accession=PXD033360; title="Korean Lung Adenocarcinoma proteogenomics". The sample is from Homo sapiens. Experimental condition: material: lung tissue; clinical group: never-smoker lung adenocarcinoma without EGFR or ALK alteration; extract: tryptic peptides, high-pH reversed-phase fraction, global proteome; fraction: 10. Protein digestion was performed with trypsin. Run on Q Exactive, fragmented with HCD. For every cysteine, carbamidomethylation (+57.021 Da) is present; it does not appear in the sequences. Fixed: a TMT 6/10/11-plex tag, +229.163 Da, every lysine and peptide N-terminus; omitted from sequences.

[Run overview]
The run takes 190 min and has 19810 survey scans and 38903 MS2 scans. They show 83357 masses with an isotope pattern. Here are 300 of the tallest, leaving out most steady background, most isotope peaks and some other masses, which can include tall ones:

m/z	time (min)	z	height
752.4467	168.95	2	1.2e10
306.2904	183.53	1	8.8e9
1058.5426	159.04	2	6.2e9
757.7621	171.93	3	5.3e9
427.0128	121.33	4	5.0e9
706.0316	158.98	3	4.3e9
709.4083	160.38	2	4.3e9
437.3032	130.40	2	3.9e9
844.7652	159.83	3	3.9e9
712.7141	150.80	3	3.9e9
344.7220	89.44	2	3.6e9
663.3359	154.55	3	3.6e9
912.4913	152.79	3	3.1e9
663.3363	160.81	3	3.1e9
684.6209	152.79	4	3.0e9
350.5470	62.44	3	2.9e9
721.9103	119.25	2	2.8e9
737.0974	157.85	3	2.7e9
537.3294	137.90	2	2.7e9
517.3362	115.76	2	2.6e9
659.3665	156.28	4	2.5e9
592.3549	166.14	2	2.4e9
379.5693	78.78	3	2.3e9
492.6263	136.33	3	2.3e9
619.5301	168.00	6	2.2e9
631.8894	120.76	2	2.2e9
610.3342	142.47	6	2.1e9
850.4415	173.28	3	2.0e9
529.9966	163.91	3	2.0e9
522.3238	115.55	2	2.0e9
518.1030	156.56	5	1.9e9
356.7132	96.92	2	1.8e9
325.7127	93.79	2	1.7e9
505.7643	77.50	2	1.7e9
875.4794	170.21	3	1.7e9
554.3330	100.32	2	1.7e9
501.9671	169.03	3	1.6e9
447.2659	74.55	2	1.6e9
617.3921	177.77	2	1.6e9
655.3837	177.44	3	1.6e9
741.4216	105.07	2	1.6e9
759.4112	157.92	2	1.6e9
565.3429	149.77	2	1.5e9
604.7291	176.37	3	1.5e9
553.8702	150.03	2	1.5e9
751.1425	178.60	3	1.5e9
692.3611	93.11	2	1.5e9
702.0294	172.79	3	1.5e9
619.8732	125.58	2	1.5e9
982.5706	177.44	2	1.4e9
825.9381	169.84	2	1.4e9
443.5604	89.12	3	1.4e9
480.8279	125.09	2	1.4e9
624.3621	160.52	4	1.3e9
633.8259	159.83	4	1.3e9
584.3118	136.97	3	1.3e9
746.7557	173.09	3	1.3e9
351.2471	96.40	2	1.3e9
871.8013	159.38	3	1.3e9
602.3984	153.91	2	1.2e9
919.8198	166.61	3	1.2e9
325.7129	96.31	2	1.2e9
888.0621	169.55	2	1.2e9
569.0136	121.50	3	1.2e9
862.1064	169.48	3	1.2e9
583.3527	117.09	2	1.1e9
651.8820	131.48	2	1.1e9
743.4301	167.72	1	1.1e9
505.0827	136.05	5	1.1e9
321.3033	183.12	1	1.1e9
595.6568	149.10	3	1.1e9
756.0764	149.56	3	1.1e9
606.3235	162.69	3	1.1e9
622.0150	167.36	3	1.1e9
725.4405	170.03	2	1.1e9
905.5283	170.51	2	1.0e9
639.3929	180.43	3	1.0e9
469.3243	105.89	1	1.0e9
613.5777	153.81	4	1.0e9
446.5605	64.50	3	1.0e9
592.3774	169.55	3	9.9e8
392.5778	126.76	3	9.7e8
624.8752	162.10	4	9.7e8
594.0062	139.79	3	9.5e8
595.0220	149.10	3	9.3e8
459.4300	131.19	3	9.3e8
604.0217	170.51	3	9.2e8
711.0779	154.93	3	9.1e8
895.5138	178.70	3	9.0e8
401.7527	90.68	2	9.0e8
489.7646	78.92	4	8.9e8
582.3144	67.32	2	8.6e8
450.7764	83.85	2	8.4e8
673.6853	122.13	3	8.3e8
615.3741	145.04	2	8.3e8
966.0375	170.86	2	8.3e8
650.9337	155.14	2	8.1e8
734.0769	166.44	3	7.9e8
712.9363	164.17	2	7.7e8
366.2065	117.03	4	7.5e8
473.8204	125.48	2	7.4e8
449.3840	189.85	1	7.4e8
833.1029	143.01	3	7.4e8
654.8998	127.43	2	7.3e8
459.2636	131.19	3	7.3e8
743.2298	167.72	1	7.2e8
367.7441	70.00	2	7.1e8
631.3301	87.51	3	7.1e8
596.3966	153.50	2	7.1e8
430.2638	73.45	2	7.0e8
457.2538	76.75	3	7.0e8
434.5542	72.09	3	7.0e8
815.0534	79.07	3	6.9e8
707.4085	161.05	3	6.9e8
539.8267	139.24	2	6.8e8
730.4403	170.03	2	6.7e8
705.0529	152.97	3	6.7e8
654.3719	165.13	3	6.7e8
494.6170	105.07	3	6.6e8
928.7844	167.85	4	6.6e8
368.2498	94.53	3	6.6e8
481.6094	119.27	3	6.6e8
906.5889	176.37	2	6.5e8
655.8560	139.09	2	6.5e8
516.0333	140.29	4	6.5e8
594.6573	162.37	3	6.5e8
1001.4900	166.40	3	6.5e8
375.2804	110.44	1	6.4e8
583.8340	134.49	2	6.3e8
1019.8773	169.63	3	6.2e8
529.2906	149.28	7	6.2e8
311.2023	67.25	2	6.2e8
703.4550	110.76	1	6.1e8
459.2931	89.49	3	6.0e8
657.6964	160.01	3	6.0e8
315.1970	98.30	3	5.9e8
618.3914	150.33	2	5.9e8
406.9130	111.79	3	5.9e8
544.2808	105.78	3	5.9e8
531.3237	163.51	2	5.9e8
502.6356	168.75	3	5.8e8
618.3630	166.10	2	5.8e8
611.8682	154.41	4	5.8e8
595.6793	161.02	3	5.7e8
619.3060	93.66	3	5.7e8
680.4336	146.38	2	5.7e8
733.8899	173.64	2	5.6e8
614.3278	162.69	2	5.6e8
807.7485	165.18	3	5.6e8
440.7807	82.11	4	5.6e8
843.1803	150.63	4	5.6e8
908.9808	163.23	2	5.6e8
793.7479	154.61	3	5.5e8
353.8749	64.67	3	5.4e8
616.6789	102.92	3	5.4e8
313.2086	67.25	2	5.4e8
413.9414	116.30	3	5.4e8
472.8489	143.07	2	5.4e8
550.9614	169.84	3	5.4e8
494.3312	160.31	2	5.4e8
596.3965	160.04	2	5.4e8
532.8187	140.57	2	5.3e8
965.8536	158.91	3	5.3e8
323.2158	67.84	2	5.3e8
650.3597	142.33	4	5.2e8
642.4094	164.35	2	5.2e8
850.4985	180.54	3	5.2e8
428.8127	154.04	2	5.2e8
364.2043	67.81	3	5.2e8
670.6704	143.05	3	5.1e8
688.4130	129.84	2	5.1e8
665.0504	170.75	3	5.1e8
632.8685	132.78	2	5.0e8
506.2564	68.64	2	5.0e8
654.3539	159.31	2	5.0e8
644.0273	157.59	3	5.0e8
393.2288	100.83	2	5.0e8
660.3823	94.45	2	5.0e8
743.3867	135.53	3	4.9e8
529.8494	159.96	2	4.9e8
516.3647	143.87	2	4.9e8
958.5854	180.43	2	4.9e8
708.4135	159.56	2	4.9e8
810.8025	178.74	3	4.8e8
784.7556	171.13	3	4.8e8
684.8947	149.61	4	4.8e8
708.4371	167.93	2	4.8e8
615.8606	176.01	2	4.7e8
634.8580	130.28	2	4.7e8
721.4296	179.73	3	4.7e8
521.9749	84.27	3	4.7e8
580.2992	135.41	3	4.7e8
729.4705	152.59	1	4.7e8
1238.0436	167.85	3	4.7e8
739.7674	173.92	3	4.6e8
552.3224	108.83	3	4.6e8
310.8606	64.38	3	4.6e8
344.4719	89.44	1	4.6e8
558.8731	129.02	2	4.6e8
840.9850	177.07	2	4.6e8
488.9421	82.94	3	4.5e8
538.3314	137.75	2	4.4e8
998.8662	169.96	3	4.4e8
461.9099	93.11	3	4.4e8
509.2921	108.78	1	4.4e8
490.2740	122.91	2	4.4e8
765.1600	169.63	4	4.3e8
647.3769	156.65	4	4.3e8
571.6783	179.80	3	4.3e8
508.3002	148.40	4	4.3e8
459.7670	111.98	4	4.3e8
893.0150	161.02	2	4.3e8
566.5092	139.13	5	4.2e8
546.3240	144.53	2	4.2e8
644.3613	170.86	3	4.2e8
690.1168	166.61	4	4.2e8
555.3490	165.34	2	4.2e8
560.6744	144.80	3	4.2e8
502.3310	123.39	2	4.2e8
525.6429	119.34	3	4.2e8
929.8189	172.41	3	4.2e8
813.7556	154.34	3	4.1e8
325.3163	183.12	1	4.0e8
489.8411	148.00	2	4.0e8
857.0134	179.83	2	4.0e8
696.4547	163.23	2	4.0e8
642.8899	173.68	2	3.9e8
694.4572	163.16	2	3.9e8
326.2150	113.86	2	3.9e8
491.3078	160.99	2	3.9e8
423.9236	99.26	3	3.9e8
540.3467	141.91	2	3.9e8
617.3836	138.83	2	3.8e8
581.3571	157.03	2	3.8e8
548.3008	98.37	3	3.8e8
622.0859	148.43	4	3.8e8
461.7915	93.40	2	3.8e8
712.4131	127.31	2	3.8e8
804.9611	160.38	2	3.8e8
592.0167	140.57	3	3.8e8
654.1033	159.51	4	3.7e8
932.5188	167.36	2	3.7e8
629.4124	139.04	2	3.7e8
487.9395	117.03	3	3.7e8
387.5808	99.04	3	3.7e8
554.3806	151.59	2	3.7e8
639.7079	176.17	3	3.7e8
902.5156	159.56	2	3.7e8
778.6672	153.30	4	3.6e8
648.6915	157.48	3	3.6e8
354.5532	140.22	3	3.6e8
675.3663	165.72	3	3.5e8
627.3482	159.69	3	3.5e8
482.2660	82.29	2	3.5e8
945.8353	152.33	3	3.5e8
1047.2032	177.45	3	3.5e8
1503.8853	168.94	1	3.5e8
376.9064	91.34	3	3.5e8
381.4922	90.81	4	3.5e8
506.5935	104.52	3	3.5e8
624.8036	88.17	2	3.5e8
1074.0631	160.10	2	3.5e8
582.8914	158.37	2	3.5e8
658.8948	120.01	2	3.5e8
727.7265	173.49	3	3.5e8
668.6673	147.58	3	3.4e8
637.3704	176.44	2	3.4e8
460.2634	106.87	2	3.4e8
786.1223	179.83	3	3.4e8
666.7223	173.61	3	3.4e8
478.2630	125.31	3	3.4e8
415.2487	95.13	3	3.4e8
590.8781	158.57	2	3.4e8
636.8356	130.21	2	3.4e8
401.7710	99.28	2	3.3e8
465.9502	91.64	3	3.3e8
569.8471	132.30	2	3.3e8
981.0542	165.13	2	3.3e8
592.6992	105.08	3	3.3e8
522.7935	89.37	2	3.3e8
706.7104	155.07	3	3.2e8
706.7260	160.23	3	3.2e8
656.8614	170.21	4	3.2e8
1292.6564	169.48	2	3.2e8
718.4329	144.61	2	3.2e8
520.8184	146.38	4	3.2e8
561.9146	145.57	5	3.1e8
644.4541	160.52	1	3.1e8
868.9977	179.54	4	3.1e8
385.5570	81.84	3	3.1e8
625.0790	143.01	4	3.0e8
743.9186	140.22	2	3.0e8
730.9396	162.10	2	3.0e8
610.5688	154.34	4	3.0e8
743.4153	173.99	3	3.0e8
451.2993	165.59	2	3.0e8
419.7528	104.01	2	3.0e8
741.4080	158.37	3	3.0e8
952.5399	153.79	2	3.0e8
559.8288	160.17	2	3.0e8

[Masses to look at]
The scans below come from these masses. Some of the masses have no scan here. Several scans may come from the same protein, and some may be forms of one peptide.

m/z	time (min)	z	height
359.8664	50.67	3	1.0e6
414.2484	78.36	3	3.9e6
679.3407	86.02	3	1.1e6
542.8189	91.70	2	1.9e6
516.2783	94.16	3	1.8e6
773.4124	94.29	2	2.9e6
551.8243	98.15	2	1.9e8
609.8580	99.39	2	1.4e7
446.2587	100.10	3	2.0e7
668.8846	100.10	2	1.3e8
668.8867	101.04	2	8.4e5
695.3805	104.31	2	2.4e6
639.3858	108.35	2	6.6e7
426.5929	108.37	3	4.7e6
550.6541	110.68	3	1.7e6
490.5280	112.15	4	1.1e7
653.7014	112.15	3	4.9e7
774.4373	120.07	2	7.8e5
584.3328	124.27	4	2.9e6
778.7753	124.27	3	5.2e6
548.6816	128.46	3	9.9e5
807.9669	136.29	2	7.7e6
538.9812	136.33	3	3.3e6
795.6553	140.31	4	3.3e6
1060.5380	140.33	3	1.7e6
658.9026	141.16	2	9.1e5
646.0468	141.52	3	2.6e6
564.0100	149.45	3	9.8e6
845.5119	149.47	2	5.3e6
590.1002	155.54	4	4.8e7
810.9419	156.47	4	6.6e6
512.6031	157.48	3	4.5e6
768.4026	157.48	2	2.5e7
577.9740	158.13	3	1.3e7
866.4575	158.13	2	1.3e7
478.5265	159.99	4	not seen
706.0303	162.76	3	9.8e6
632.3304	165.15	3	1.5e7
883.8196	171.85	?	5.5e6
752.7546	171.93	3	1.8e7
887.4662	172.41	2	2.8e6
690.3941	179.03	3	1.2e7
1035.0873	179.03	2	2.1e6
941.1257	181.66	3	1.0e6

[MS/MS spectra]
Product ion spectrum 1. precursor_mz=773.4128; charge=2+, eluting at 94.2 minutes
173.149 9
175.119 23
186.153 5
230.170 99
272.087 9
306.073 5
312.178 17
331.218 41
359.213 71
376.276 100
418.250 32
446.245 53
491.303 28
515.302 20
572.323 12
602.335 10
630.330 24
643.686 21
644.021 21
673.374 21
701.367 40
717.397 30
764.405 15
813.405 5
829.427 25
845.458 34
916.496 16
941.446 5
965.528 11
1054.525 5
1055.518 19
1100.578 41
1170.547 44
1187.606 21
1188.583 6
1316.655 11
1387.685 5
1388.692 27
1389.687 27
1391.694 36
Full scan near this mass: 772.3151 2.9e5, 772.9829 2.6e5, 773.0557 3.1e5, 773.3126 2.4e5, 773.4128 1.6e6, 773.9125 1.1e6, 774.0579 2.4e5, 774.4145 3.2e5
Best candidate: ESPSAAGPEDK
Assignment confidence: firm
Protein: MAP7 domain-containing protein 1 (MAP7D1, Q3KQU3)
Peak assignments: cleaved tag = 230.170 | a1 = 331.218 | b1 = 359.213 | y1 = 376.276 | a2 = 418.250 | b2 = 446.245 | y2 = 491.303 | a3 = 515.302 | y3-H2O = 602.335 | b4 = 630.330 | a5 = 673.374 | b5 = 701.367 | y4 = 717.397 | precursor-H2O^2 = 764.405 | b7 = 829.427 | y6 = 845.458 | y7 = 916.496 | b9 = 1055.518 | y9 = 1100.578 | b10 = 1170.547 | y10 = 1187.606

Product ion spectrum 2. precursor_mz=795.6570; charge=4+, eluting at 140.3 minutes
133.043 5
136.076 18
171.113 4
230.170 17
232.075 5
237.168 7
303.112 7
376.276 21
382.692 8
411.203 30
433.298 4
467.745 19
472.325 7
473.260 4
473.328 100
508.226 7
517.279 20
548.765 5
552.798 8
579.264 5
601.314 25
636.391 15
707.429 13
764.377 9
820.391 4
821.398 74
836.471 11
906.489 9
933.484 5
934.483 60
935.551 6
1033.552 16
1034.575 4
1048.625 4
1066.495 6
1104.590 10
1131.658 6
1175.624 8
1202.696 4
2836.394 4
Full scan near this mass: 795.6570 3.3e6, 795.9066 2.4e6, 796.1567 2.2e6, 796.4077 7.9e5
Best candidate: EGGQYGLVAACAAGGQGHAM[+15.9949]IVEAYPK
Assignment confidence: firm
Protein: Trifunctional enzyme subunit beta, mitochondrial (HADHB, P55084)
Peak assignments: imm(C(cam)) = 133.043 | imm(Y) = 136.076 | GL internal = 171.113 | cleaved tag = 230.170 | AC internal = 232.075 | y2^2 = 237.168 | AAC internal = 303.112 | y1 = 376.276 | b3 = 473.260 | y2 = 473.328 | b4 = 601.314 | y3 = 636.391 | y4 = 707.429 | b5 = 764.377 | b6 = 821.398 | y5 = 836.471 | a7 = 906.489 | b7 = 934.483 | b8 = 1033.552 | y7 = 1048.625 | b20^2 = 1066.495 | b9 = 1104.590 | y8-CH4SO = 1131.658 | b10 = 1175.624 | y9-CH4SO = 1202.696

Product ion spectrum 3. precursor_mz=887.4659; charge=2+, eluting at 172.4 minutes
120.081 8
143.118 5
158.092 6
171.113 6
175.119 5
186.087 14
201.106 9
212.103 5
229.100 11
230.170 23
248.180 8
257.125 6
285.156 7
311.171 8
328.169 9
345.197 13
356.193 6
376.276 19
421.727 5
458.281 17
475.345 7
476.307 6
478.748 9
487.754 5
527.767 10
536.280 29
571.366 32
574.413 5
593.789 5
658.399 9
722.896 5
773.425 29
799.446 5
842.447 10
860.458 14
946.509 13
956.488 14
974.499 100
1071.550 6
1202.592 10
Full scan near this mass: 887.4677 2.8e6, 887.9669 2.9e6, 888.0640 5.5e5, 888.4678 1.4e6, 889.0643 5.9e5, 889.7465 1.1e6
Best candidate: DLISDSNPMVVANAV
Assignment confidence: firm
Protein: AP-1 complex subunit beta-1 (AP1B1, Q10567)
Peak assignments: AN-CO internal = 158.092 | y2-H2O = 171.113 | AN internal = 186.087 | PM-CO internal = 201.106 | NP internal = 212.103 | PM internal = 229.100 | cleaved tag = 230.170 | ANA internal = 257.125 | y3-H2O = 285.156 | PMV internal = 328.169 | b1 = 345.197 | y4-H2O = 356.193 | b2 = 458.281 | b3 = 571.366 | b4 = 658.399 | b5 = 773.425 | b6-H2O = 842.447 | b6 = 860.458 | a7 = 946.509 | b7-H2O = 956.488 | b7 = 974.499 | b8 = 1071.550 | b9 = 1202.592

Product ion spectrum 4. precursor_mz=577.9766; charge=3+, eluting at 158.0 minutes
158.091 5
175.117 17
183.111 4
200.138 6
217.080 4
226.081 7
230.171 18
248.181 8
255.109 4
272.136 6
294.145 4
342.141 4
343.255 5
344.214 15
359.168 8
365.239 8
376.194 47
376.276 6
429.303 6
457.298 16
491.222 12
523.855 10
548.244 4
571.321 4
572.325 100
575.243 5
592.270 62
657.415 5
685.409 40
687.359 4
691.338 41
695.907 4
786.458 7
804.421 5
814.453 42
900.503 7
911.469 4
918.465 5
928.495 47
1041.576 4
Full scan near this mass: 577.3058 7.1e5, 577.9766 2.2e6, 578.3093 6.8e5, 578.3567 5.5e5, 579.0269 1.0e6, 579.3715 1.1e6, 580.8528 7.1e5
Best candidate: NLDLENLVTDSNR
Assignment confidence: firm
Protein: Coatomer subunit gamma-1 (COPG1, Q9Y678)
Peak assignments: y1-NH3 = 158.091 | y1 = 175.117 | TD internal = 217.080 | cleaved tag = 230.171 | y2-NH3 = 272.136 | b1 = 344.214 | y3-NH3 = 359.168 | y3 = 376.194 | a2 = 429.303 | b2 = 457.298 | y4 = 491.222 | b3 = 572.325 | y5-NH3 = 575.243 | y5 = 592.270 | a4 = 657.415 | b4 = 685.409 | y6 = 691.338 | a5 = 786.458 | y7 = 804.421 | b5 = 814.453 | a6 = 900.503 | b6-NH3 = 911.469 | y8 = 918.465 | b6 = 928.495 | b7 = 1041.576

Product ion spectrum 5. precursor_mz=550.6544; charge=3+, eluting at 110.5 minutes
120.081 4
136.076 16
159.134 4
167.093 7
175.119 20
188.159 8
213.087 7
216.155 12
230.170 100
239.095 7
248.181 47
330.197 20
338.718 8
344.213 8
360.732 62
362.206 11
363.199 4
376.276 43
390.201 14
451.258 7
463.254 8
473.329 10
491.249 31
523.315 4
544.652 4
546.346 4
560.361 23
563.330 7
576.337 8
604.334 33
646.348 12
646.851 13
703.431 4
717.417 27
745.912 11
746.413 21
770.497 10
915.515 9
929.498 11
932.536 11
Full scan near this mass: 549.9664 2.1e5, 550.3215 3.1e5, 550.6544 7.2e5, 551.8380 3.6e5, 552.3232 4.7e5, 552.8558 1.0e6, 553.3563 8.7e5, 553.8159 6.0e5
Best candidate: CTILPDTSRK selected as M+1
Assignment confidence: firm
Protein: Synaptotagmin-like protein 2 (SYTL2, Q9HCH5)
Peak assignments: PD internal = 213.087 | cleaved tag = 230.170 | y4^2 = 360.732 | a1 = 362.206 | y1 = 376.276 | b1 = 390.201 | a2 = 463.254 | b2 = 491.249 | y7^2 = 523.315 | a3 = 576.337 | b3 = 604.334 | y4-NH3 = 703.431 | b4 = 717.417 | y6-NH3 = 915.515 | b6 = 929.498 | y6 = 932.536

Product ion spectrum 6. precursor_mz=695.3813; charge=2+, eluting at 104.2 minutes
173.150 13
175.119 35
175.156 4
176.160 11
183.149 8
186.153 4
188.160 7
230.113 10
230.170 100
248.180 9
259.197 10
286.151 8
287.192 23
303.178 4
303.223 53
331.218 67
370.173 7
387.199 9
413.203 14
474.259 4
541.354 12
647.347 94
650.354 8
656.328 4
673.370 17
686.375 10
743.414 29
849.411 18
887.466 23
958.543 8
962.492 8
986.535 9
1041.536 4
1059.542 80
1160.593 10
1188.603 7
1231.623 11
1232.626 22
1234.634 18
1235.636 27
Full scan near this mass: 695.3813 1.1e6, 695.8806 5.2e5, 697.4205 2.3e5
Best candidate: TPLSDSGVTQR
Assignment confidence: firm
Protein: tRNA N6-adenosine threonylcarbamoyltransferase (OSGEP, Q9NPF4)
Peak assignments: y1 = 175.119 | TQ internal = 230.113 | cleaved tag = 230.170 | y2-NH3 = 286.151 | y2 = 303.178 | a1 = 303.223 | b1 = 331.218 | y3-NH3 = 387.199 | PLSD internal = 413.203 | b3 = 541.354 | y6 = 647.347 | precursor-H2O^2 = 686.375 | b5 = 743.414 | y8 = 849.411 | b7 = 887.466 | a8 = 958.543 | y9 = 962.492 | b8 = 986.535 | y10-H2O = 1041.536 | y10 = 1059.542

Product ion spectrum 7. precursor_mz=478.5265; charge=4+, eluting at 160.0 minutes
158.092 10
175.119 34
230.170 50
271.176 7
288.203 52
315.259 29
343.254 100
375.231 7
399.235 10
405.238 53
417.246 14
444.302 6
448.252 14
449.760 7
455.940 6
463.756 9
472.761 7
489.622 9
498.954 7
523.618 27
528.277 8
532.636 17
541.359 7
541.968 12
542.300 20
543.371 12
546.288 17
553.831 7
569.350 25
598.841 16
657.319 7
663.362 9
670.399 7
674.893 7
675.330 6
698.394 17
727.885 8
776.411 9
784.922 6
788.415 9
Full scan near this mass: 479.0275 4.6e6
Best candidate: LPEEIRRLEEELR
Assignment confidence: firm
Protein: Cytoskeleton-associated protein 4 (CKAP4, Q07065)
Peak assignments: y1-NH3 = 158.092 | y1 = 175.119 | cleaved tag = 230.170 | y2-NH3 = 271.176 | y2 = 288.203 | a1 = 315.259 | b1 = 343.254 | b7^3 = 375.231 | y3-H2O = 399.235 | y9^3 = 405.238 | y3 = 417.246 | y10^3 = 448.252 | b9^3 = 455.940 | y7-H2O^2 = 463.756 | y7^2 = 472.761 | b10^3 = 498.954 | y12^3 = 523.618 | y4-H2O = 528.277 | a3 = 541.359 | b11^3 = 541.968 | y8-NH3^2 = 542.300 | y4 = 546.288 | b7-NH3^2 = 553.831 | b3 = 569.350 | y9-NH3^2 = 598.841 | y5-H2O = 657.319 | y10-NH3^2 = 663.362 | a4 = 670.399 | b9-NH3^2 = 674.893 | y5 = 675.330 | b4 = 698.394 | y11-NH3^2 = 727.885 | y12-NH3^2 = 776.411 | y12^2 = 784.922 | y6 = 788.415

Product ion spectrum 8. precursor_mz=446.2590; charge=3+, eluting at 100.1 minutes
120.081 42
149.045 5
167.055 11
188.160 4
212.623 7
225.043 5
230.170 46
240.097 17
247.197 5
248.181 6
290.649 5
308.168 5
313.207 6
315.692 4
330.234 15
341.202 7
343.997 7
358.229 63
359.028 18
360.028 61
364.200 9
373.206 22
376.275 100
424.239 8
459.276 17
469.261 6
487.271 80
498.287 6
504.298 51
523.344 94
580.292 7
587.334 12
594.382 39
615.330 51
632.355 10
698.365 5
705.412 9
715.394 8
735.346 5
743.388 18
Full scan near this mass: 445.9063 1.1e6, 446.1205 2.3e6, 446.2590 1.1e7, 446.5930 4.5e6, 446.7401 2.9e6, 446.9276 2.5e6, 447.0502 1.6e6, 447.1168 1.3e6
Best candidate: QEQQAFK
Assignment confidence: firm
Protein: Cytoskeleton-associated protein 4 (CKAP4, Q07065)
Peak assignments: imm(F) = 120.081 | cleaved tag = 230.170 | a1 = 330.234 | b1 = 358.229 | y1 = 376.275 | a2 = 459.276 | b2-H2O = 469.261 | b2 = 487.271 | y2 = 523.344 | a3 = 587.334 | y3 = 594.382 | b3 = 615.330 | y4-NH3 = 705.412 | a4 = 715.394 | b4 = 743.388

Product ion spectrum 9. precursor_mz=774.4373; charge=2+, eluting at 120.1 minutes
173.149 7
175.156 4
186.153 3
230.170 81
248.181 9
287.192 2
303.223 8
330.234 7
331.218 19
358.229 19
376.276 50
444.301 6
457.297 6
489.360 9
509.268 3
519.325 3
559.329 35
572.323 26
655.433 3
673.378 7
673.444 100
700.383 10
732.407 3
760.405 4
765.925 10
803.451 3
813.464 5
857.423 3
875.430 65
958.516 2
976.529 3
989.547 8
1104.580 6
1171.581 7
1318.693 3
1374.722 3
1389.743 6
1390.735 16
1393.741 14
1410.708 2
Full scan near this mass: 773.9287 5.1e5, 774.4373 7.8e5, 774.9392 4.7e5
Best candidate: no confident match

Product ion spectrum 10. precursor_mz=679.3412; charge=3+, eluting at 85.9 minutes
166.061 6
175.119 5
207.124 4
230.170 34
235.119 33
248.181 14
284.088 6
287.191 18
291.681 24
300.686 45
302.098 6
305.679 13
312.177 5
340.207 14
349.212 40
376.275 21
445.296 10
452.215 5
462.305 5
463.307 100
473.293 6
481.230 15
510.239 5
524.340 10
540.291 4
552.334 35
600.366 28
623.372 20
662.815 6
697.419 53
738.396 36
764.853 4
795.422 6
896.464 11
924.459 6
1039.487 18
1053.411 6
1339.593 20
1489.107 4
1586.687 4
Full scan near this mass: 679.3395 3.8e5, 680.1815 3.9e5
Best candidate: GPPAADGEDGQDPHSK
Assignment confidence: firm
Protein: Thioredoxin domain-containing protein 5 (TXNDC5, Q8NBS9)
Peak assignments: PH-CO internal = 207.124 | cleaved tag = 230.170 | PH internal = 235.119 | DGE-H2O internal = 284.088 | b1 = 287.191 | y3-H2O^2 = 291.681 | y3^2 = 300.686 | DGE internal = 302.098 | y4-H2O^2 = 340.207 | y4^2 = 349.212 | y1 = 376.275 | y2-H2O = 445.296 | PPAAD internal = 452.215 | y2 = 463.307 | a4 = 524.340 | b4 = 552.334 | y3 = 600.366 | b5 = 623.372 | y4 = 697.419 | b6 = 738.396 | b7 = 795.422 | a8 = 896.464 | b8 = 924.459 | b9 = 1039.487 | b12 = 1339.593

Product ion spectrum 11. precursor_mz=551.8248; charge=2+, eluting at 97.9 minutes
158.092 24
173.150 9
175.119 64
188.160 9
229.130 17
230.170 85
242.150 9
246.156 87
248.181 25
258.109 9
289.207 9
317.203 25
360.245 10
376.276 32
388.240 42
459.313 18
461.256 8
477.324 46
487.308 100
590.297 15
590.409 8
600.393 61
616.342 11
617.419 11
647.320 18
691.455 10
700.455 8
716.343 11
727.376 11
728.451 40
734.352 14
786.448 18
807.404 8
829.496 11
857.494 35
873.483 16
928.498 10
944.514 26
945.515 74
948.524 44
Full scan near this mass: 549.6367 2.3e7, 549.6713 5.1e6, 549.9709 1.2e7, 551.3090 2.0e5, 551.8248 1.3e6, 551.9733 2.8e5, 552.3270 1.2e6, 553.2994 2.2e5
Best candidate: SAVLQEAR
Assignment confidence: firm
Protein: Coatomer subunit gamma-1 (COPG1, Q9Y678) (or a close relative)
Peak assignments: y1-NH3 = 158.092 | y1 = 175.119 | y2-NH3 = 229.130 | cleaved tag = 230.170 | LQ internal = 242.150 | y2 = 246.156 | QE internal = 258.109 | a1 = 289.207 | b1 = 317.203 | a2 = 360.245 | b2 = 388.240 | a3 = 459.313 | b3 = 487.308 | b4 = 600.393 | y5 = 616.342 | a5 = 700.455 | b5 = 728.451 | y7 = 786.448 | a6 = 829.496 | b6 = 857.494

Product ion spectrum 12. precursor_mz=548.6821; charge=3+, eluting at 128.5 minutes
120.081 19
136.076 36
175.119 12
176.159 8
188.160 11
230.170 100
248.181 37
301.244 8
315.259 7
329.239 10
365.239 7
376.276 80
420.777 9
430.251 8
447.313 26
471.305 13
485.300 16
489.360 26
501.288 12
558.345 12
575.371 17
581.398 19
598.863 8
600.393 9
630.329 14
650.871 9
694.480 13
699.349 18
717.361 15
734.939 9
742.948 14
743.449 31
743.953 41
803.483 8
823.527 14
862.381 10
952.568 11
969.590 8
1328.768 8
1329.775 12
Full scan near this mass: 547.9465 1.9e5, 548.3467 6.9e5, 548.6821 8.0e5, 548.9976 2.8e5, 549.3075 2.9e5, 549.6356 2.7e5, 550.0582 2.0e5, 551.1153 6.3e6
Best candidate: VLRLEEVQAK selected as M+1
Assignment confidence: firm
Protein: N-acetylgalactosamine kinase (GALK2, Q01415)
Peak assignments: cleaved tag = 230.170 | a1 = 301.244 | b1 = 329.239 | y1 = 376.276 | b5^2 = 420.777 | y2 = 447.313 | b6^2 = 485.300 | y3-NH3 = 558.345 | y3 = 575.371 | b3-NH3 = 581.398 | b8^2 = 598.863 | b4-NH3 = 694.480 | y5 = 803.483 | b5-NH3 = 823.527 | b6-NH3 = 952.568 | b6 = 969.590

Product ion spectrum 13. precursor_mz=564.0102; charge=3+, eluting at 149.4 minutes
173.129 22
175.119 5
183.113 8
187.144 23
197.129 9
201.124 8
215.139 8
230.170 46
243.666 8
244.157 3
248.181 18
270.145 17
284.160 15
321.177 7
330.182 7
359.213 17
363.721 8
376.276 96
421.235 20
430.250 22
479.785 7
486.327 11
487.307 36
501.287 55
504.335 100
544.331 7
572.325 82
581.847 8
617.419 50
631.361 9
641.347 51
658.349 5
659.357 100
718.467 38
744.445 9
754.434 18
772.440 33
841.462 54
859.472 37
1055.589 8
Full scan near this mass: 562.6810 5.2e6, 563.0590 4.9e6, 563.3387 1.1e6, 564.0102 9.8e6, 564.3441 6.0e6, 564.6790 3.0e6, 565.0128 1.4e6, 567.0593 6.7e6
Best candidate: EAAASLSLTLQK
Assignment confidence: firm
Protein: SUN domain-containing protein 2 (SUN2, Q9UH99)
Peak assignments: SL-CO internal = 173.129 | SL-H2O internal = 183.113 | LT-CO internal = 187.144 | LT-H2O internal = 197.129 | SL internal = 201.124 | LT internal = 215.139 | cleaved tag = 230.170 | y2-NH3^2 = 244.157 | b1 = 359.213 | y1 = 376.276 | b2 = 430.250 | y2-H2O = 486.327 | y2-NH3 = 487.307 | b3 = 501.287 | y2 = 504.335 | a4 = 544.331 | b4 = 572.325 | y3 = 617.419 | a5 = 631.361 | b5-H2O = 641.347 | b5 = 659.357 | y4 = 718.467 | a6 = 744.445 | b6-H2O = 754.434 | b6 = 772.440 | b7-H2O = 841.462 | b7 = 859.472 | b9-H2O = 1055.589

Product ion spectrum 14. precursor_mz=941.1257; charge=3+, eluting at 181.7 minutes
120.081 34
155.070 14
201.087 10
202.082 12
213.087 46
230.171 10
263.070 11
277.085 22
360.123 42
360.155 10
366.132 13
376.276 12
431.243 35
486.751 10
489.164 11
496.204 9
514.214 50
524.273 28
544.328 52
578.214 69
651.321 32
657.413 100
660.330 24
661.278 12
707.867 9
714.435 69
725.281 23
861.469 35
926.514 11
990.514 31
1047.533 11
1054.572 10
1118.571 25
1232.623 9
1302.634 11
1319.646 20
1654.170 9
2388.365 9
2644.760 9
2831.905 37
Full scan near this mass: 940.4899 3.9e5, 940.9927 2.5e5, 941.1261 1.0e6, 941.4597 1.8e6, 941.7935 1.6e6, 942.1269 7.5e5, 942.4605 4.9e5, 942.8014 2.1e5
Best candidate: NSLLGM[+15.9949]EGANSIFSGFLLFPDM[+15.9949]EA
Assignment confidence: firm
Protein: Complement C1q subcomponent subunit B (C1QB, P02746)
Peak assignments: imm(F) = 120.081 | y2-H2O = 201.087 | NS internal = 202.082 | PD internal = 213.087 | cleaved tag = 230.171 | DM[+15.9949] internal = 263.070 | M[+15.9949]E internal = 277.085 | PDM[+15.9949] internal = 360.123 | FPD internal = 360.155 | y3 = 366.132 | b2 = 431.243 | PDM[+15.9949]E internal = 489.164 | y5-CH4SO = 514.214 | b3 = 544.328 | y5 = 578.214 | b4 = 657.413 | y6-CH4SO = 661.278 | b5 = 714.435 | y6 = 725.281 | b6 = 861.469 | b7-CH4SO = 926.514 | b7 = 990.514 | b8 = 1047.533 | b9-CH4SO = 1054.572 | b9 = 1118.571 | b10 = 1232.623 | b11 = 1319.646

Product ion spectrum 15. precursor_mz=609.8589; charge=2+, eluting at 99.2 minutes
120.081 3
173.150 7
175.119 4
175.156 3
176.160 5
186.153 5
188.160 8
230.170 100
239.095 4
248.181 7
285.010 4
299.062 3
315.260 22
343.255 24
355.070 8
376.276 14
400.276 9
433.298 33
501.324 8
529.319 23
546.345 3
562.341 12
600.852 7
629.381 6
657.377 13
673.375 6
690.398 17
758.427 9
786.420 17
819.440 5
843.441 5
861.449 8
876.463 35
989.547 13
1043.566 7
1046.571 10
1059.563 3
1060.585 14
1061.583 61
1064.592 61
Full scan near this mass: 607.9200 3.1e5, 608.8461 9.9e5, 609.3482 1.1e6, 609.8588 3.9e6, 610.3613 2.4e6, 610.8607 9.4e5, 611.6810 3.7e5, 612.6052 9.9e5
Best candidate: LGEQEGK
Assignment confidence: firm
Protein: Importin subunit alpha-7 (KPNA6, O60684)
Peak assignments: cleaved tag = 230.170 | a1 = 315.260 | b1 = 343.255 | y1 = 376.276 | b2 = 400.276 | y2 = 433.298 | a3 = 501.324 | b3 = 529.319 | y3 = 562.341 | precursor-H2O^2 = 600.852 | a4 = 629.381 | b4 = 657.377 | y4-NH3 = 673.375 | y4 = 690.398 | a5 = 758.427 | b5 = 786.420 | y5 = 819.440 | b6 = 843.441 | y6 = 876.463

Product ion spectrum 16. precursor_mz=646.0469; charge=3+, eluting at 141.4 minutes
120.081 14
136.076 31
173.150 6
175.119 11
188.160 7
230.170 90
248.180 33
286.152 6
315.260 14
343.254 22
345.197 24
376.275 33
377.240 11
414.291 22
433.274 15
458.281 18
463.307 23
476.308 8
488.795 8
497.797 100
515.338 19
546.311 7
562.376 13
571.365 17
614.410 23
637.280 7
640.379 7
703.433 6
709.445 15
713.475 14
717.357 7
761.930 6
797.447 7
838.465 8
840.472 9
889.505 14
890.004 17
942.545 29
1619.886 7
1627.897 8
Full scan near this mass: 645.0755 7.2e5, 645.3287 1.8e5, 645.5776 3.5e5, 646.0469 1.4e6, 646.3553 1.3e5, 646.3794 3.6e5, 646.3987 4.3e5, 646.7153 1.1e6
Best candidate: LATVVNDERFVSK
Assignment confidence: firm
Protein: Pre-mRNA-splicing factor SYF1 (XAB2, Q9HCS7)
Peak assignments: imm(F) = 120.081 | cleaved tag = 230.170 | ER internal = 286.152 | a1 = 315.260 | b1 = 343.254 | y1 = 376.275 | b2 = 414.291 | y5^2 = 433.274 | y2 = 463.307 | y6-H2O^2 = 488.795 | y6^2 = 497.797 | b3 = 515.338 | y7-H2O^2 = 546.311 | y3 = 562.376 | b4 = 614.410 | y4 = 709.445 | b5 = 713.475 | y11^2 = 761.930 | y12^2 = 797.447 | b7 = 942.545

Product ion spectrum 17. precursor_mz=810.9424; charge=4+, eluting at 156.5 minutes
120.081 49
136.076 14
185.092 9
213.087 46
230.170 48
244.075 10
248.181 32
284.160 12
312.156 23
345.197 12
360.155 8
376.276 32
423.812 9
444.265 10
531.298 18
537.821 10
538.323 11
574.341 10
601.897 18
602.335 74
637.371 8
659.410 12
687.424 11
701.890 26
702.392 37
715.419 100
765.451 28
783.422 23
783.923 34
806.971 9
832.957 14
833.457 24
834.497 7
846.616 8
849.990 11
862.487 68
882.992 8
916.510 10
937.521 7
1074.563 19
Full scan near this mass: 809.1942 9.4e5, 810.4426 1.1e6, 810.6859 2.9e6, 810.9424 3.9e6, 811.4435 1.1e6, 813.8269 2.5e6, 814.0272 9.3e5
Best candidate: DVSALFPDVVNCM[+15.9949]QTDNLELKK selected as M+1
Assignment confidence: good
Protein: AP-1 complex subunit beta-1 (AP1B1, Q10567)
Peak assignments: imm(F) = 120.081 | PD-CO internal = 185.092 | PD internal = 213.087 | cleaved tag = 230.170 | PDV internal = 312.156 | b1 = 345.197 | FPD internal = 360.155 | y1 = 376.276 | y3^2 = 423.812 | b2 = 444.265 | b3 = 531.298 | a4 = 574.341 | y6^2 = 601.897 | b4 = 602.335 | y7^2 = 659.410 | a5 = 687.424 | b5 = 715.419 | y9-NH3^2 = 765.451 | a6 = 834.497 | y3 = 846.616 | b6 = 862.487 | b8 = 1074.563

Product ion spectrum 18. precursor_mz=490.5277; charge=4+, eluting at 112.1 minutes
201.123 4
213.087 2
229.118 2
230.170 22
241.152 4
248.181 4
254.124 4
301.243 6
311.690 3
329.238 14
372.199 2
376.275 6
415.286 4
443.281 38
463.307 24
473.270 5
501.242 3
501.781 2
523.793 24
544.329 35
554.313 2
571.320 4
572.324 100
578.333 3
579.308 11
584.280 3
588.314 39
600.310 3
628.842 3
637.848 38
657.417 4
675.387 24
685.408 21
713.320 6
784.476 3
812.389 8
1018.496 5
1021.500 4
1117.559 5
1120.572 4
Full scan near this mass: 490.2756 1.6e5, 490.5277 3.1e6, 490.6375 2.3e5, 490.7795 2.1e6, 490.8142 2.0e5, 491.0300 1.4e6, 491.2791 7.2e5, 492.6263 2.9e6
Best candidate: VNEIVETNRPDSK
Assignment confidence: firm
Protein: 26S proteasome non-ATPase regulatory subunit 6 (PSMD6, Q15008)
Peak assignments: VE-CO internal = 201.123 | PD internal = 213.087 | VE internal = 229.118 | cleaved tag = 230.170 | a1 = 301.243 | b1 = 329.238 | TNR internal = 372.199 | y1 = 376.275 | a2 = 415.286 | b2 = 443.281 | y2 = 463.307 | y6^2 = 473.270 | ETNR internal = 501.242 | y7^2 = 523.793 | a3 = 544.329 | b3-H2O = 554.313 | b3 = 572.324 | y3 = 578.333 | y8-H2O^2 = 579.308 | y8^2 = 588.314 | y9-H2O^2 = 628.842 | y9^2 = 637.848 | a4 = 657.417 | y4 = 675.387 | b4 = 685.408 | b5 = 784.476

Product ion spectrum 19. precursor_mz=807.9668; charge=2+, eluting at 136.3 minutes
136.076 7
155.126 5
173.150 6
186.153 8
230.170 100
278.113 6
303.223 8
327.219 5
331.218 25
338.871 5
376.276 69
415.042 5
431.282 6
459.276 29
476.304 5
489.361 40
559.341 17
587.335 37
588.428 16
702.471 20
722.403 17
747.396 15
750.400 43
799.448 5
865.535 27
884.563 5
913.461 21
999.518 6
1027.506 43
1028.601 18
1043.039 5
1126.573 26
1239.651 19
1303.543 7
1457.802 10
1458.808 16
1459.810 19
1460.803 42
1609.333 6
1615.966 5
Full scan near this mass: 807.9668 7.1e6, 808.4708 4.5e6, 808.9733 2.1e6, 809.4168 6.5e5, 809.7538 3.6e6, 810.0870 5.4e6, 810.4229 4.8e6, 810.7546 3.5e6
Best candidate: TQQYYNVLK
Assignment confidence: firm
Protein: Medium-chain acyl-CoA ligase ACSF2, mitochondrial (ACSF2, Q96CM8)
Peak assignments: imm(Y) = 136.076 | cleaved tag = 230.170 | YN internal = 278.113 | a1 = 303.223 | b1 = 331.218 | y1 = 376.276 | a2 = 431.282 | b2 = 459.276 | y2 = 489.361 | a3 = 559.341 | b3 = 587.335 | y3 = 588.428 | y4 = 702.471 | a4 = 722.403 | b4 = 750.400 | precursor-NH3^2 = 799.448 | y5 = 865.535 | b5 = 913.461 | b6 = 1027.506 | y6 = 1028.601 | b7 = 1126.573 | b8 = 1239.651

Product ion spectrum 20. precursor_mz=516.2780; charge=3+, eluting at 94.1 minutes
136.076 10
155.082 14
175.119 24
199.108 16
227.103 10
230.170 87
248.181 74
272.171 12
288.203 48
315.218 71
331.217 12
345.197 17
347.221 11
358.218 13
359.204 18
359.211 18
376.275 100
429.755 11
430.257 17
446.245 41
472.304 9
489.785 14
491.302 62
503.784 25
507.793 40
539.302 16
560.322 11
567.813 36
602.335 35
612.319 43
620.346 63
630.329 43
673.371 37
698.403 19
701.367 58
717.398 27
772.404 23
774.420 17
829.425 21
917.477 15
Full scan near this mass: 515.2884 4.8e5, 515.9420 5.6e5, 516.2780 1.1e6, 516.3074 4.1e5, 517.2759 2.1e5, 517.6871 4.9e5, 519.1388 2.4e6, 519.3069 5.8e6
Best candidate: ESPSAAGPEDK selected as M+1
Assignment confidence: firm
Protein: MAP7 domain-containing protein 1 (MAP7D1, Q3KQU3)
Peak assignments: GP internal = 155.082 | PE-CO internal = 199.108 | PE internal = 227.103 | cleaved tag = 230.170 | a1 = 331.217 | y4^2 = 359.204 | b1 = 359.211 | y1 = 376.275 | b2 = 446.245 | y2 = 491.302 | y3-H2O = 602.335 | b4-H2O = 612.319 | y3 = 620.346 | b4 = 630.329 | a5 = 673.371 | b5 = 701.367 | y4 = 717.398 | b6 = 772.404 | y5 = 774.420 | b7 = 829.425

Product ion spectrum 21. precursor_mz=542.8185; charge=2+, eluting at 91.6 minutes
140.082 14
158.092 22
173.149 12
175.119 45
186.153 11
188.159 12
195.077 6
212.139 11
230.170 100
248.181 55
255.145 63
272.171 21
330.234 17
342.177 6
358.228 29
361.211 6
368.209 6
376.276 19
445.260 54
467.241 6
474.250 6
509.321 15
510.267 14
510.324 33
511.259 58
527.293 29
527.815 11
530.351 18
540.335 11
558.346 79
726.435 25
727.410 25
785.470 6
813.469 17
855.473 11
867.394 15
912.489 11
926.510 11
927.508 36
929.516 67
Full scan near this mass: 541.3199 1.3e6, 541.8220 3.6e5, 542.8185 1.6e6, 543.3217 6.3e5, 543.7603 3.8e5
Best candidate: QSLPASPR
Assignment confidence: firm
Protein: MAP7 domain-containing protein 1 (MAP7D1, Q3KQU3)
Peak assignments: y1-NH3 = 158.092 | y1 = 175.119 | cleaved tag = 230.170 | y2-NH3 = 255.145 | y2 = 272.171 | a1 = 330.234 | y3-NH3 = 342.177 | b1 = 358.228 | b2 = 445.260 | y5-NH3 = 510.267 | y5 = 527.293 | a3 = 530.351 | b3-H2O = 540.335 | b3 = 558.346 | b5 = 726.435 | y7 = 727.410 | a6 = 785.470 | b6 = 813.469

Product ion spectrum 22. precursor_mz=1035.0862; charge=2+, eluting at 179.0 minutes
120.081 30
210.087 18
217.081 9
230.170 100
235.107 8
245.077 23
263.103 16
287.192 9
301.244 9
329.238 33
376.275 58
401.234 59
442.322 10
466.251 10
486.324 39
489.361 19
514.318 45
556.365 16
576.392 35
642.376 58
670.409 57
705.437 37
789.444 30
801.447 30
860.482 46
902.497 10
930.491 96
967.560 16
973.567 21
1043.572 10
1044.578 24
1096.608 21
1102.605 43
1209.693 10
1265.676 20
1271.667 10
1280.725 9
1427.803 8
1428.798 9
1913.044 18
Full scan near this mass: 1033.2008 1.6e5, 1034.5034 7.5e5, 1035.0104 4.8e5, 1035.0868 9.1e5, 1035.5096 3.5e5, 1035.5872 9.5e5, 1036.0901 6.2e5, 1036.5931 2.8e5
Best candidate: GNIQFAIEYVESLK
Assignment confidence: firm
Protein: Synaptotagmin-like protein 2 (SYTL2, Q9HCH5)
Peak assignments: imm(F) = 120.081 | ES internal = 217.081 | cleaved tag = 230.170 | b1 = 287.192 | y1 = 376.275 | b2 = 401.234 | a3 = 486.324 | y2 = 489.361 | b3 = 514.318 | y3 = 576.392 | b4 = 642.376 | y4 = 705.437 | b5 = 789.444 | b6 = 860.482 | y6 = 967.560 | b7 = 973.567 | y7 = 1096.608 | b8 = 1102.605 | y8 = 1209.693 | b9 = 1265.676 | y9 = 1280.725 | y10 = 1427.803 | y10 M+1 = 1428.798

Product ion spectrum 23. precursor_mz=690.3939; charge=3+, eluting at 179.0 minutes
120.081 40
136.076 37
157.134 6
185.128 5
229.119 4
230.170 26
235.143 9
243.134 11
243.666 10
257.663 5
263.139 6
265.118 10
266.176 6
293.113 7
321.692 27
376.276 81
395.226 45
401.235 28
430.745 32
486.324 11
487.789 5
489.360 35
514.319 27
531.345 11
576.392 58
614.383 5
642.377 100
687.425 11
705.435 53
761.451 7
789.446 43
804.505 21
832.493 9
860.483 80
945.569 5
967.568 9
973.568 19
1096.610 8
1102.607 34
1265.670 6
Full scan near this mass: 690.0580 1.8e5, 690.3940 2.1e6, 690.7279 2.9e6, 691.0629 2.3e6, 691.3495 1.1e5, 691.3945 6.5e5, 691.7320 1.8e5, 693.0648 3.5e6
Same neutral mass as scan 22, in a different charge state and at about the same time. Shared peaks include scan 22's b8, b9, y1, y2, y3, y4, y6 and y7.
Best candidate: GNIQFAIEYVESLK
Assignment confidence: firm
Protein: Synaptotagmin-like protein 2 (SYTL2, Q9HCH5)
Peak assignments: imm(F) = 120.081 | imm(Y) = 136.076 | AI-CO internal = 157.134 | AI internal = 185.128 | VE internal = 229.119 | cleaved tag = 230.170 | YV-CO internal = 235.143 | IE internal = 243.134 | YV internal = 263.139 | EY-CO internal = 265.118 | EY internal = 293.113 | y1 = 376.276 | b2 = 401.235 | a3 = 486.324 | y2 = 489.360 | b3 = 514.319 | y3 = 576.392 | a4 = 614.383 | b4 = 642.377 | y4-H2O = 687.425 | y4 = 705.435 | a5 = 761.451 | b5 = 789.446 | y5 = 804.505 | a6 = 832.493 | b6 = 860.483 | a7 = 945.569 | y6 = 967.568 | b7 = 973.568 | y7 = 1096.610 | b8 = 1102.607 | b9 = 1265.670

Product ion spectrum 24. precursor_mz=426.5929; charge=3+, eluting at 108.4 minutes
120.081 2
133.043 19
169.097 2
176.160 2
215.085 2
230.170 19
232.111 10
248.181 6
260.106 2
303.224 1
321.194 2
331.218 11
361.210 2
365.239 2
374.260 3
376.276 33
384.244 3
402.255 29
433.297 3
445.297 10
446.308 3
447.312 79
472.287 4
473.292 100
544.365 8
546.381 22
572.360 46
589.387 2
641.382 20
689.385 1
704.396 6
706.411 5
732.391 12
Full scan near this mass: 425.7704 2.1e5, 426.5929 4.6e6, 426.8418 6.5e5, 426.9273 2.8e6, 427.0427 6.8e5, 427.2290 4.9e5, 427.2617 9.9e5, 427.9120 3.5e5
Best candidate: TAAVCVAK
Assignment confidence: firm
Protein: AP-1 complex subunit beta-1 (AP1B1, Q10567) (or a close relative)
Peak assignments: imm(C(cam)) = 133.043 | cleaved tag = 230.170 | VC-CO internal = 232.111 | VC internal = 260.106 | a1 = 303.224 | b1 = 331.218 | a2 = 374.260 | y1 = 376.276 | b2-H2O = 384.244 | b2 = 402.255 | a3 = 445.297 | y2 = 447.312 | b3 = 473.292 | a4 = 544.365 | y3 = 546.381 | b4 = 572.360 | y4-NH3 = 689.385 | a5 = 704.396 | y4 = 706.411 | b5 = 732.391

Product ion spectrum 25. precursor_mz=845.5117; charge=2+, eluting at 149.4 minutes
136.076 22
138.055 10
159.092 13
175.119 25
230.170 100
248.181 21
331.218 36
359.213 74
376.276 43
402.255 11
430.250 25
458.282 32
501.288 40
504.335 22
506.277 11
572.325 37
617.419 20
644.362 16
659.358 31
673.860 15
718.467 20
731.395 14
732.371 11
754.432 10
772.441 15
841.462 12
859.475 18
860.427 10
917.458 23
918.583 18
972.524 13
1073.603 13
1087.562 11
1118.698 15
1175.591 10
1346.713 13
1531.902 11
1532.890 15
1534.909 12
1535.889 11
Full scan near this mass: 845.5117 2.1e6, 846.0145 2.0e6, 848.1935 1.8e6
The same neutral mass as scan 13, in a different charge state and at about the same time. Shared peaks include scan 13's b4, b5, b6, b7, y1, y2, y3 and y4.
Best candidate: EAAASLSLTLQK
Assignment confidence: firm
Protein: SUN domain-containing protein 2 (SUN2, Q9UH99)
Peak assignments: cleaved tag = 230.170 | a1 = 331.218 | b1 = 359.213 | y1 = 376.276 | a2 = 402.255 | b2 = 430.250 | b3 = 501.288 | y2 = 504.335 | b4 = 572.325 | y3 = 617.419 | b5 = 659.358 | y4 = 718.467 | b6-H2O = 754.432 | b6 = 772.441 | b7-H2O = 841.462 | b7 = 859.475 | y6 = 918.583 | b9 = 1073.603 | y8 = 1118.698

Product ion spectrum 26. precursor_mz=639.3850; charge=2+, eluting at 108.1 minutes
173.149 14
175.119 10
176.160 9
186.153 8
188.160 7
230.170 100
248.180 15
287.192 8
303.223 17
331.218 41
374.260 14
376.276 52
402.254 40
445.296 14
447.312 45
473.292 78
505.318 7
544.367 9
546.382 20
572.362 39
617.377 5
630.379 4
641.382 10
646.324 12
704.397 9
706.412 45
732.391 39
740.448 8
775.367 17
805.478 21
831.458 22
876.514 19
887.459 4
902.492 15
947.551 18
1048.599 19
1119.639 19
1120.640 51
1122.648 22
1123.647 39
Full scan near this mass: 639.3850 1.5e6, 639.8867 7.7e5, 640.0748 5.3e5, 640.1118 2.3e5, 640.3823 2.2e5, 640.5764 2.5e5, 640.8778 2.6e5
Same neutral mass as scan 24, in a different charge state and at about the same time. Shared peaks include scan 24's b2, b3, b4, b5, y1, y2, y3 and y4.
Best candidate: TAAVCVAK
Assignment confidence: firm
Protein: AP-1 complex subunit beta-1 (AP1B1, Q10567) (or a close relative)
Peak assignments: cleaved tag = 230.170 | a1 = 303.223 | b1 = 331.218 | a2 = 374.260 | y1 = 376.276 | b2 = 402.254 | a3 = 445.296 | y2 = 447.312 | b3 = 473.292 | a4 = 544.367 | y3 = 546.382 | b4 = 572.362 | precursor-H2O^2 = 630.379 | a5 = 704.397 | y4 = 706.412 | b5 = 732.391 | y5 = 805.478 | b6 = 831.458 | y6 = 876.514 | b7 = 902.492 | y7 = 947.551

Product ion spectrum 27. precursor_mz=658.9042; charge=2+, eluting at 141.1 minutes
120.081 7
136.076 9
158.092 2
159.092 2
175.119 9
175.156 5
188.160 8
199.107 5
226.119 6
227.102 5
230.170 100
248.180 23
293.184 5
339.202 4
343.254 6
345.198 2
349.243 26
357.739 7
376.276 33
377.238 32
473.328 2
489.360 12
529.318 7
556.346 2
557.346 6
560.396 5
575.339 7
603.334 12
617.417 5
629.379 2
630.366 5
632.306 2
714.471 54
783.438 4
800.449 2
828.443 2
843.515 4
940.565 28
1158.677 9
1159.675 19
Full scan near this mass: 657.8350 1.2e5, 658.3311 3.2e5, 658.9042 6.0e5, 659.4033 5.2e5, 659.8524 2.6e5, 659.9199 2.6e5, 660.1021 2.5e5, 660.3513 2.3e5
Best candidate: FPEPGAIK
Assignment confidence: firm
Protein: Small proline-rich protein 3 (SPRR3, Q9UBC9)
Peak assignments: imm(F) = 120.081 | PE-CO internal = 199.107 | PGA internal = 226.119 | PE internal = 227.102 | cleaved tag = 230.170 | PGAI internal = 339.202 | a1 = 349.243 | y5^2 = 357.739 | y1 = 376.276 | b1 = 377.238 | y2 = 489.360 | y3 = 560.396 | a3 = 575.339 | b3 = 603.334 | y4 = 617.417 | y5 = 714.471 | a6 = 800.449 | b6 = 828.443 | y6 = 843.515 | y7 = 940.565

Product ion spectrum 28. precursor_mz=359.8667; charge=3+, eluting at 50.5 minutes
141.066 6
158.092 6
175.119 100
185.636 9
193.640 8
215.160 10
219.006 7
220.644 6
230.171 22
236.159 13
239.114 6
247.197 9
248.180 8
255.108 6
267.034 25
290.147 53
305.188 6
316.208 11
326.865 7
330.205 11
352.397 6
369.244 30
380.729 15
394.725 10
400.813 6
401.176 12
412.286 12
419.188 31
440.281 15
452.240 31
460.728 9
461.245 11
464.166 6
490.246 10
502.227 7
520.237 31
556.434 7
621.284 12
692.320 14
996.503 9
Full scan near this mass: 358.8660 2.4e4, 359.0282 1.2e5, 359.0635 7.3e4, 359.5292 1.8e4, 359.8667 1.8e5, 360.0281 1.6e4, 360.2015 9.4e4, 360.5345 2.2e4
Best candidate: RATTEDR
Assignment confidence: firm
Protein: Actin-related protein 2/3 complex subunit 1A (ARPC1A, Q92747)
Peak assignments: y1-NH3 = 158.092 | y1 = 175.119 | b1^2 = 193.640 | b2-NH3^2 = 220.644 | cleaved tag = 230.171 | y2 = 290.147 | b4^2 = 330.205 | b5^2 = 394.725 | y3-H2O = 401.176 | y3 = 419.188 | b2-NH3 = 440.281 | b6^2 = 452.240 | y4-H2O = 502.227 | y4 = 520.237 | y5 = 621.284 | y6 = 692.320

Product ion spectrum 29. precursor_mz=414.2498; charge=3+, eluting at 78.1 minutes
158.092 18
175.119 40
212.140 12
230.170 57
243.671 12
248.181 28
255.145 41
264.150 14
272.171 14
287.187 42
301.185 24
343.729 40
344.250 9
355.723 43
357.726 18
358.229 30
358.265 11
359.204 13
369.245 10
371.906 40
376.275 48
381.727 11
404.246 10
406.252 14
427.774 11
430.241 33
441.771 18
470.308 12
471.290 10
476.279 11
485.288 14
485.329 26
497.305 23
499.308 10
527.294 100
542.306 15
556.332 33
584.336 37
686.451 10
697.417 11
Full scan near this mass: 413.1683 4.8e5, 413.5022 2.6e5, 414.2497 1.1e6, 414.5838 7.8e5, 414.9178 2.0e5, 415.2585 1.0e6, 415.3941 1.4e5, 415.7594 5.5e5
Relative to scan 21, this peptide measures about 156.11 Da heavier. Recurring here: scan 21's y1, y2 and y5.
Best candidate: RQSLPASPR
Assignment confidence: firm
Protein: MAP7 domain-containing protein 1 (MAP7D1, Q3KQU3)
Peak assignments: y1-NH3 = 158.092 | y1 = 175.119 | cleaved tag = 230.170 | y2-NH3 = 255.145 | y5^2 = 264.150 | y2 = 272.171 | b3^2 = 301.185 | b4^2 = 357.726 | y3 = 359.204 | b5^2 = 406.252 | y4 = 430.241 | b6^2 = 441.771 | b7-H2O^2 = 476.279 | b7^2 = 485.288 | b2-NH3 = 497.305 | y5 = 527.294 | b3-NH3 = 584.336 | b4-NH3 = 697.417

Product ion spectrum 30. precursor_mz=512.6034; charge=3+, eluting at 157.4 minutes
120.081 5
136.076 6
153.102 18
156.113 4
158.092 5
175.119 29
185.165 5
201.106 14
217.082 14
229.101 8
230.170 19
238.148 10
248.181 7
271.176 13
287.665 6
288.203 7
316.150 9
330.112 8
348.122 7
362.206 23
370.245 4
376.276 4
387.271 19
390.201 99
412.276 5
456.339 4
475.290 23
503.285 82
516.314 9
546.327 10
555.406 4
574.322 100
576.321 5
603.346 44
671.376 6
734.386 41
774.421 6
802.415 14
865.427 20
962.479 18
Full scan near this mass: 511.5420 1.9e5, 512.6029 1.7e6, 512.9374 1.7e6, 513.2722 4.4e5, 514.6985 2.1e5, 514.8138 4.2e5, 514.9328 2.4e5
Best candidate: CLAPMMSEVIR
Assignment confidence: firm
Protein: Trifunctional enzyme subunit alpha, mitochondrial (HADHA, P40939)
Peak assignments: y1-NH3 = 158.092 | y1 = 175.119 | PM-CO internal = 201.106 | SE internal = 217.082 | PM internal = 229.101 | cleaved tag = 230.170 | y2-NH3 = 271.176 | y2 = 288.203 | SEV internal = 316.150 | MSE-H2O internal = 330.112 | MSE internal = 348.122 | a1 = 362.206 | y3-NH3 = 370.245 | y3 = 387.271 | b1 = 390.201 | a2 = 475.290 | b2 = 503.285 | y4 = 516.314 | a3 = 546.327 | b3 = 574.322 | y5 = 603.346 | b4 = 671.376 | y6 = 734.386 | a5 = 774.421 | b5 = 802.415 | y7 = 865.427 | y8 = 962.479

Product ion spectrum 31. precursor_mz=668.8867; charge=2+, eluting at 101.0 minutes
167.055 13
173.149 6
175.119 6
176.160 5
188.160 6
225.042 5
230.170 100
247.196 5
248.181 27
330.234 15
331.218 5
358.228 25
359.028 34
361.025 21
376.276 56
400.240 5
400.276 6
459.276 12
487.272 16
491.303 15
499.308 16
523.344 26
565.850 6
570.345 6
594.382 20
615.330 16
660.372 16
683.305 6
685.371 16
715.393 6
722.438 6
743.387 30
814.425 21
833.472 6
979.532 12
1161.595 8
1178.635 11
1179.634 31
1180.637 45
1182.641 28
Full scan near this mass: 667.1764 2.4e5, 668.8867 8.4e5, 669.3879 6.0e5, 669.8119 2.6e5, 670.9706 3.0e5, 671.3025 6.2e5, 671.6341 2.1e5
Same neutral mass as scan 8, at another charge. Shared peaks include that scan's b1, b2, b3, b4, y1, y2 and y3.
Best candidate: QEQQAFK
Assignment confidence: firm
Protein: Cytoskeleton-associated protein 4 (CKAP4, Q07065)
Peak assignments: cleaved tag = 230.170 | a1 = 330.234 | b1 = 358.228 | y1 = 376.276 | a2 = 459.276 | b2 = 487.272 | y2 = 523.344 | y3 = 594.382 | b3 = 615.330 | precursor-NH3^2 = 660.372 | a4 = 715.393 | y4 = 722.438 | b4 = 743.387 | b5 = 814.425 | y5-NH3 = 833.472 | y6 = 979.532

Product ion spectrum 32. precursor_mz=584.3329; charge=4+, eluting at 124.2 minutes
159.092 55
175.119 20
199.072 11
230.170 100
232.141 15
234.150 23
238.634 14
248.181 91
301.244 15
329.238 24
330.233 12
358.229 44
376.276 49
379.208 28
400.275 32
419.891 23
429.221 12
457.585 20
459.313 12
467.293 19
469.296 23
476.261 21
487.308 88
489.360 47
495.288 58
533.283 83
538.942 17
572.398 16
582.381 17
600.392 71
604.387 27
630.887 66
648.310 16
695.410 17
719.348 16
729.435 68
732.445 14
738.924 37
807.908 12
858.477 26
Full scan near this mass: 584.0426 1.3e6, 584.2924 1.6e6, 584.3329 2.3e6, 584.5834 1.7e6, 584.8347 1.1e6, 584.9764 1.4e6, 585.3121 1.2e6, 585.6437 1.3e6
Best candidate: VASLEESEGNKQDLK
Assignment confidence: firm
Protein: Cytoskeleton-associated protein 4 (CKAP4, Q07065)
Peak assignments: cleaved tag = 230.170 | a1 = 301.244 | b1 = 329.238 | y1 = 376.276 | b2 = 400.275 | a3 = 459.313 | b3-H2O = 469.296 | b3 = 487.308 | y2 = 489.360 | a4 = 572.398 | b4-H2O = 582.381 | b4 = 600.392 | y3 = 604.387 | y7^2 = 630.887 | y8^2 = 695.410 | b5 = 729.435 | y4 = 732.445 | y9^2 = 738.924 | b6 = 858.477

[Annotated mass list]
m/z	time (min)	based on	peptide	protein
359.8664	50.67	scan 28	RATTEDR	ARPC1A
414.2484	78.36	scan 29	RQSLPASPR	MAP7D1
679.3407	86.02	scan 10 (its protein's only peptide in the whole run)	GPPAADGEDGQDPHSK	TXNDC5 (rests on one peptide)
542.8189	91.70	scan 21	QSLPASPR	MAP7D1
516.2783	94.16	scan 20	ESPSAAGPEDK selected as M+1	MAP7D1
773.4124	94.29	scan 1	ESPSAAGPEDK	MAP7D1
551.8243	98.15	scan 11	SAVLQEAR	COPG1 (or a close relative)
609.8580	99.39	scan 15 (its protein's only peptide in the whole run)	LGEQEGK	KPNA6 (rests on one peptide)
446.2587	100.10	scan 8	QEQQAFK	CKAP4
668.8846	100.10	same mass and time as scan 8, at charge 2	QEQQAFK	CKAP4
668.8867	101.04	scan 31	QEQQAFK	CKAP4
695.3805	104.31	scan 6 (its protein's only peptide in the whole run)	TPLSDSGVTQR	OSGEP (rests on one peptide)
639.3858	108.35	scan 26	TAAVCVAK	AP1B1 (or a close relative)
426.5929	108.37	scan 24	TAAVCVAK	AP1B1 (or a close relative)
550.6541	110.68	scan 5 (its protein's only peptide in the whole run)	CTILPDTSRK selected as M+1	SYTL2 (rests on one peptide)
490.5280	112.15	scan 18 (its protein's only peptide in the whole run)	VNEIVETNRPDSK	PSMD6 (rests on one peptide)
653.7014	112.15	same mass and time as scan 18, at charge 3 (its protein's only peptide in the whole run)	VNEIVETNRPDSK	PSMD6 (rests on one peptide)
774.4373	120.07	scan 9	unlabelled	-
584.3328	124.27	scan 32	VASLEESEGNKQDLK	CKAP4
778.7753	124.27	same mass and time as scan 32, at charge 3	VASLEESEGNKQDLK	CKAP4
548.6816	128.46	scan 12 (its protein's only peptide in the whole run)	VLRLEEVQAK selected as M+1	GALK2 (rests on one peptide)
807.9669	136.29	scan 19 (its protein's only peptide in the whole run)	TQQYYNVLK	ACSF2 (rests on one peptide)
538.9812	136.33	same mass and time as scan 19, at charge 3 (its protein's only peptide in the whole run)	TQQYYNVLK	ACSF2 (rests on one peptide)
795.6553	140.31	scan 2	EGGQYGLVAACAAGGQGHAM[+15.9949]IVEAYPK	HADHB
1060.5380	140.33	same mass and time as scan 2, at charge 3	EGGQYGLVAACAAGGQGHAM[+15.9949]IVEAYPK	HADHB
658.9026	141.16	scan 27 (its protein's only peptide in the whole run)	FPEPGAIK	SPRR3 (rests on one peptide)
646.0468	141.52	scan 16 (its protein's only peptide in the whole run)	LATVVNDERFVSK	XAB2 (rests on one peptide)
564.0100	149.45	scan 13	EAAASLSLTLQK	SUN2
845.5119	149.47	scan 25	EAAASLSLTLQK	SUN2
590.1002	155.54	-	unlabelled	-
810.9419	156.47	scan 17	DVSALFPDVVNCM[+15.9949]QTDNLELKK selected as M+1	AP1B1
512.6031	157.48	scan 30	CLAPMMSEVIR	HADHA
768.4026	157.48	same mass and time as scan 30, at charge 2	CLAPMMSEVIR	HADHA
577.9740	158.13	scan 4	NLDLENLVTDSNR	COPG1
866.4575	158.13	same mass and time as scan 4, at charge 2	NLDLENLVTDSNR	COPG1
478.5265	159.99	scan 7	LPEEIRRLEEELR	CKAP4
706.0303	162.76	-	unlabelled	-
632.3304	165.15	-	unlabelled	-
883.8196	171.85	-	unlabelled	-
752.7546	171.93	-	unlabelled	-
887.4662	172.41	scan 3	DLISDSNPMVVANAV	AP1B1
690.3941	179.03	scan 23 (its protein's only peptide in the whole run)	GNIQFAIEYVESLK	SYTL2 (rests on one peptide)
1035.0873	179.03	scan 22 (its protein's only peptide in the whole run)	GNIQFAIEYVESLK	SYTL2 (rests on one peptide)
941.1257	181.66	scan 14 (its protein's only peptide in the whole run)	NSLLGM[+15.9949]EGANSIFSGFLLFPDM[+15.9949]EA	C1QB (rests on one peptide)

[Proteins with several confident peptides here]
- Scans 1, 20, 21 and 29: 3 peptides of MAP7 domain-containing protein 1 (MAP7D1, Q3KQU3). These scans cover residues 440-448 and 516-526 of its 841 residues.
- Scans 3, 17, 24 and 26: 3 peptides of AP-1 complex subunit beta-1 (AP1B1, Q10567). These scans cover residues 46-67, 140-147 and 167-181 of its 949 residues. 1 of the peptides could also come from a close relative.
- Scans 4 and 11: 2 peptides of Coatomer subunit gamma-1 (COPG1, Q9Y678). These scans cover residues 25-32 and 326-338 of its 874 residues. 1 of the peptides could also come from a close relative.
- Scans 5, 22 and 23: 2 peptides of Synaptotagmin-like protein 2 (SYTL2, Q9HCH5). These scans cover residues 630-643 and 818-827 of its 934 residues.
- Scans 7, 8, 31 and 32: 3 peptides of Cytoskeleton-associated protein 4 (CKAP4, Q07065). These scans cover residues 273-287, 333-339 and 366-378 of its 602 residues.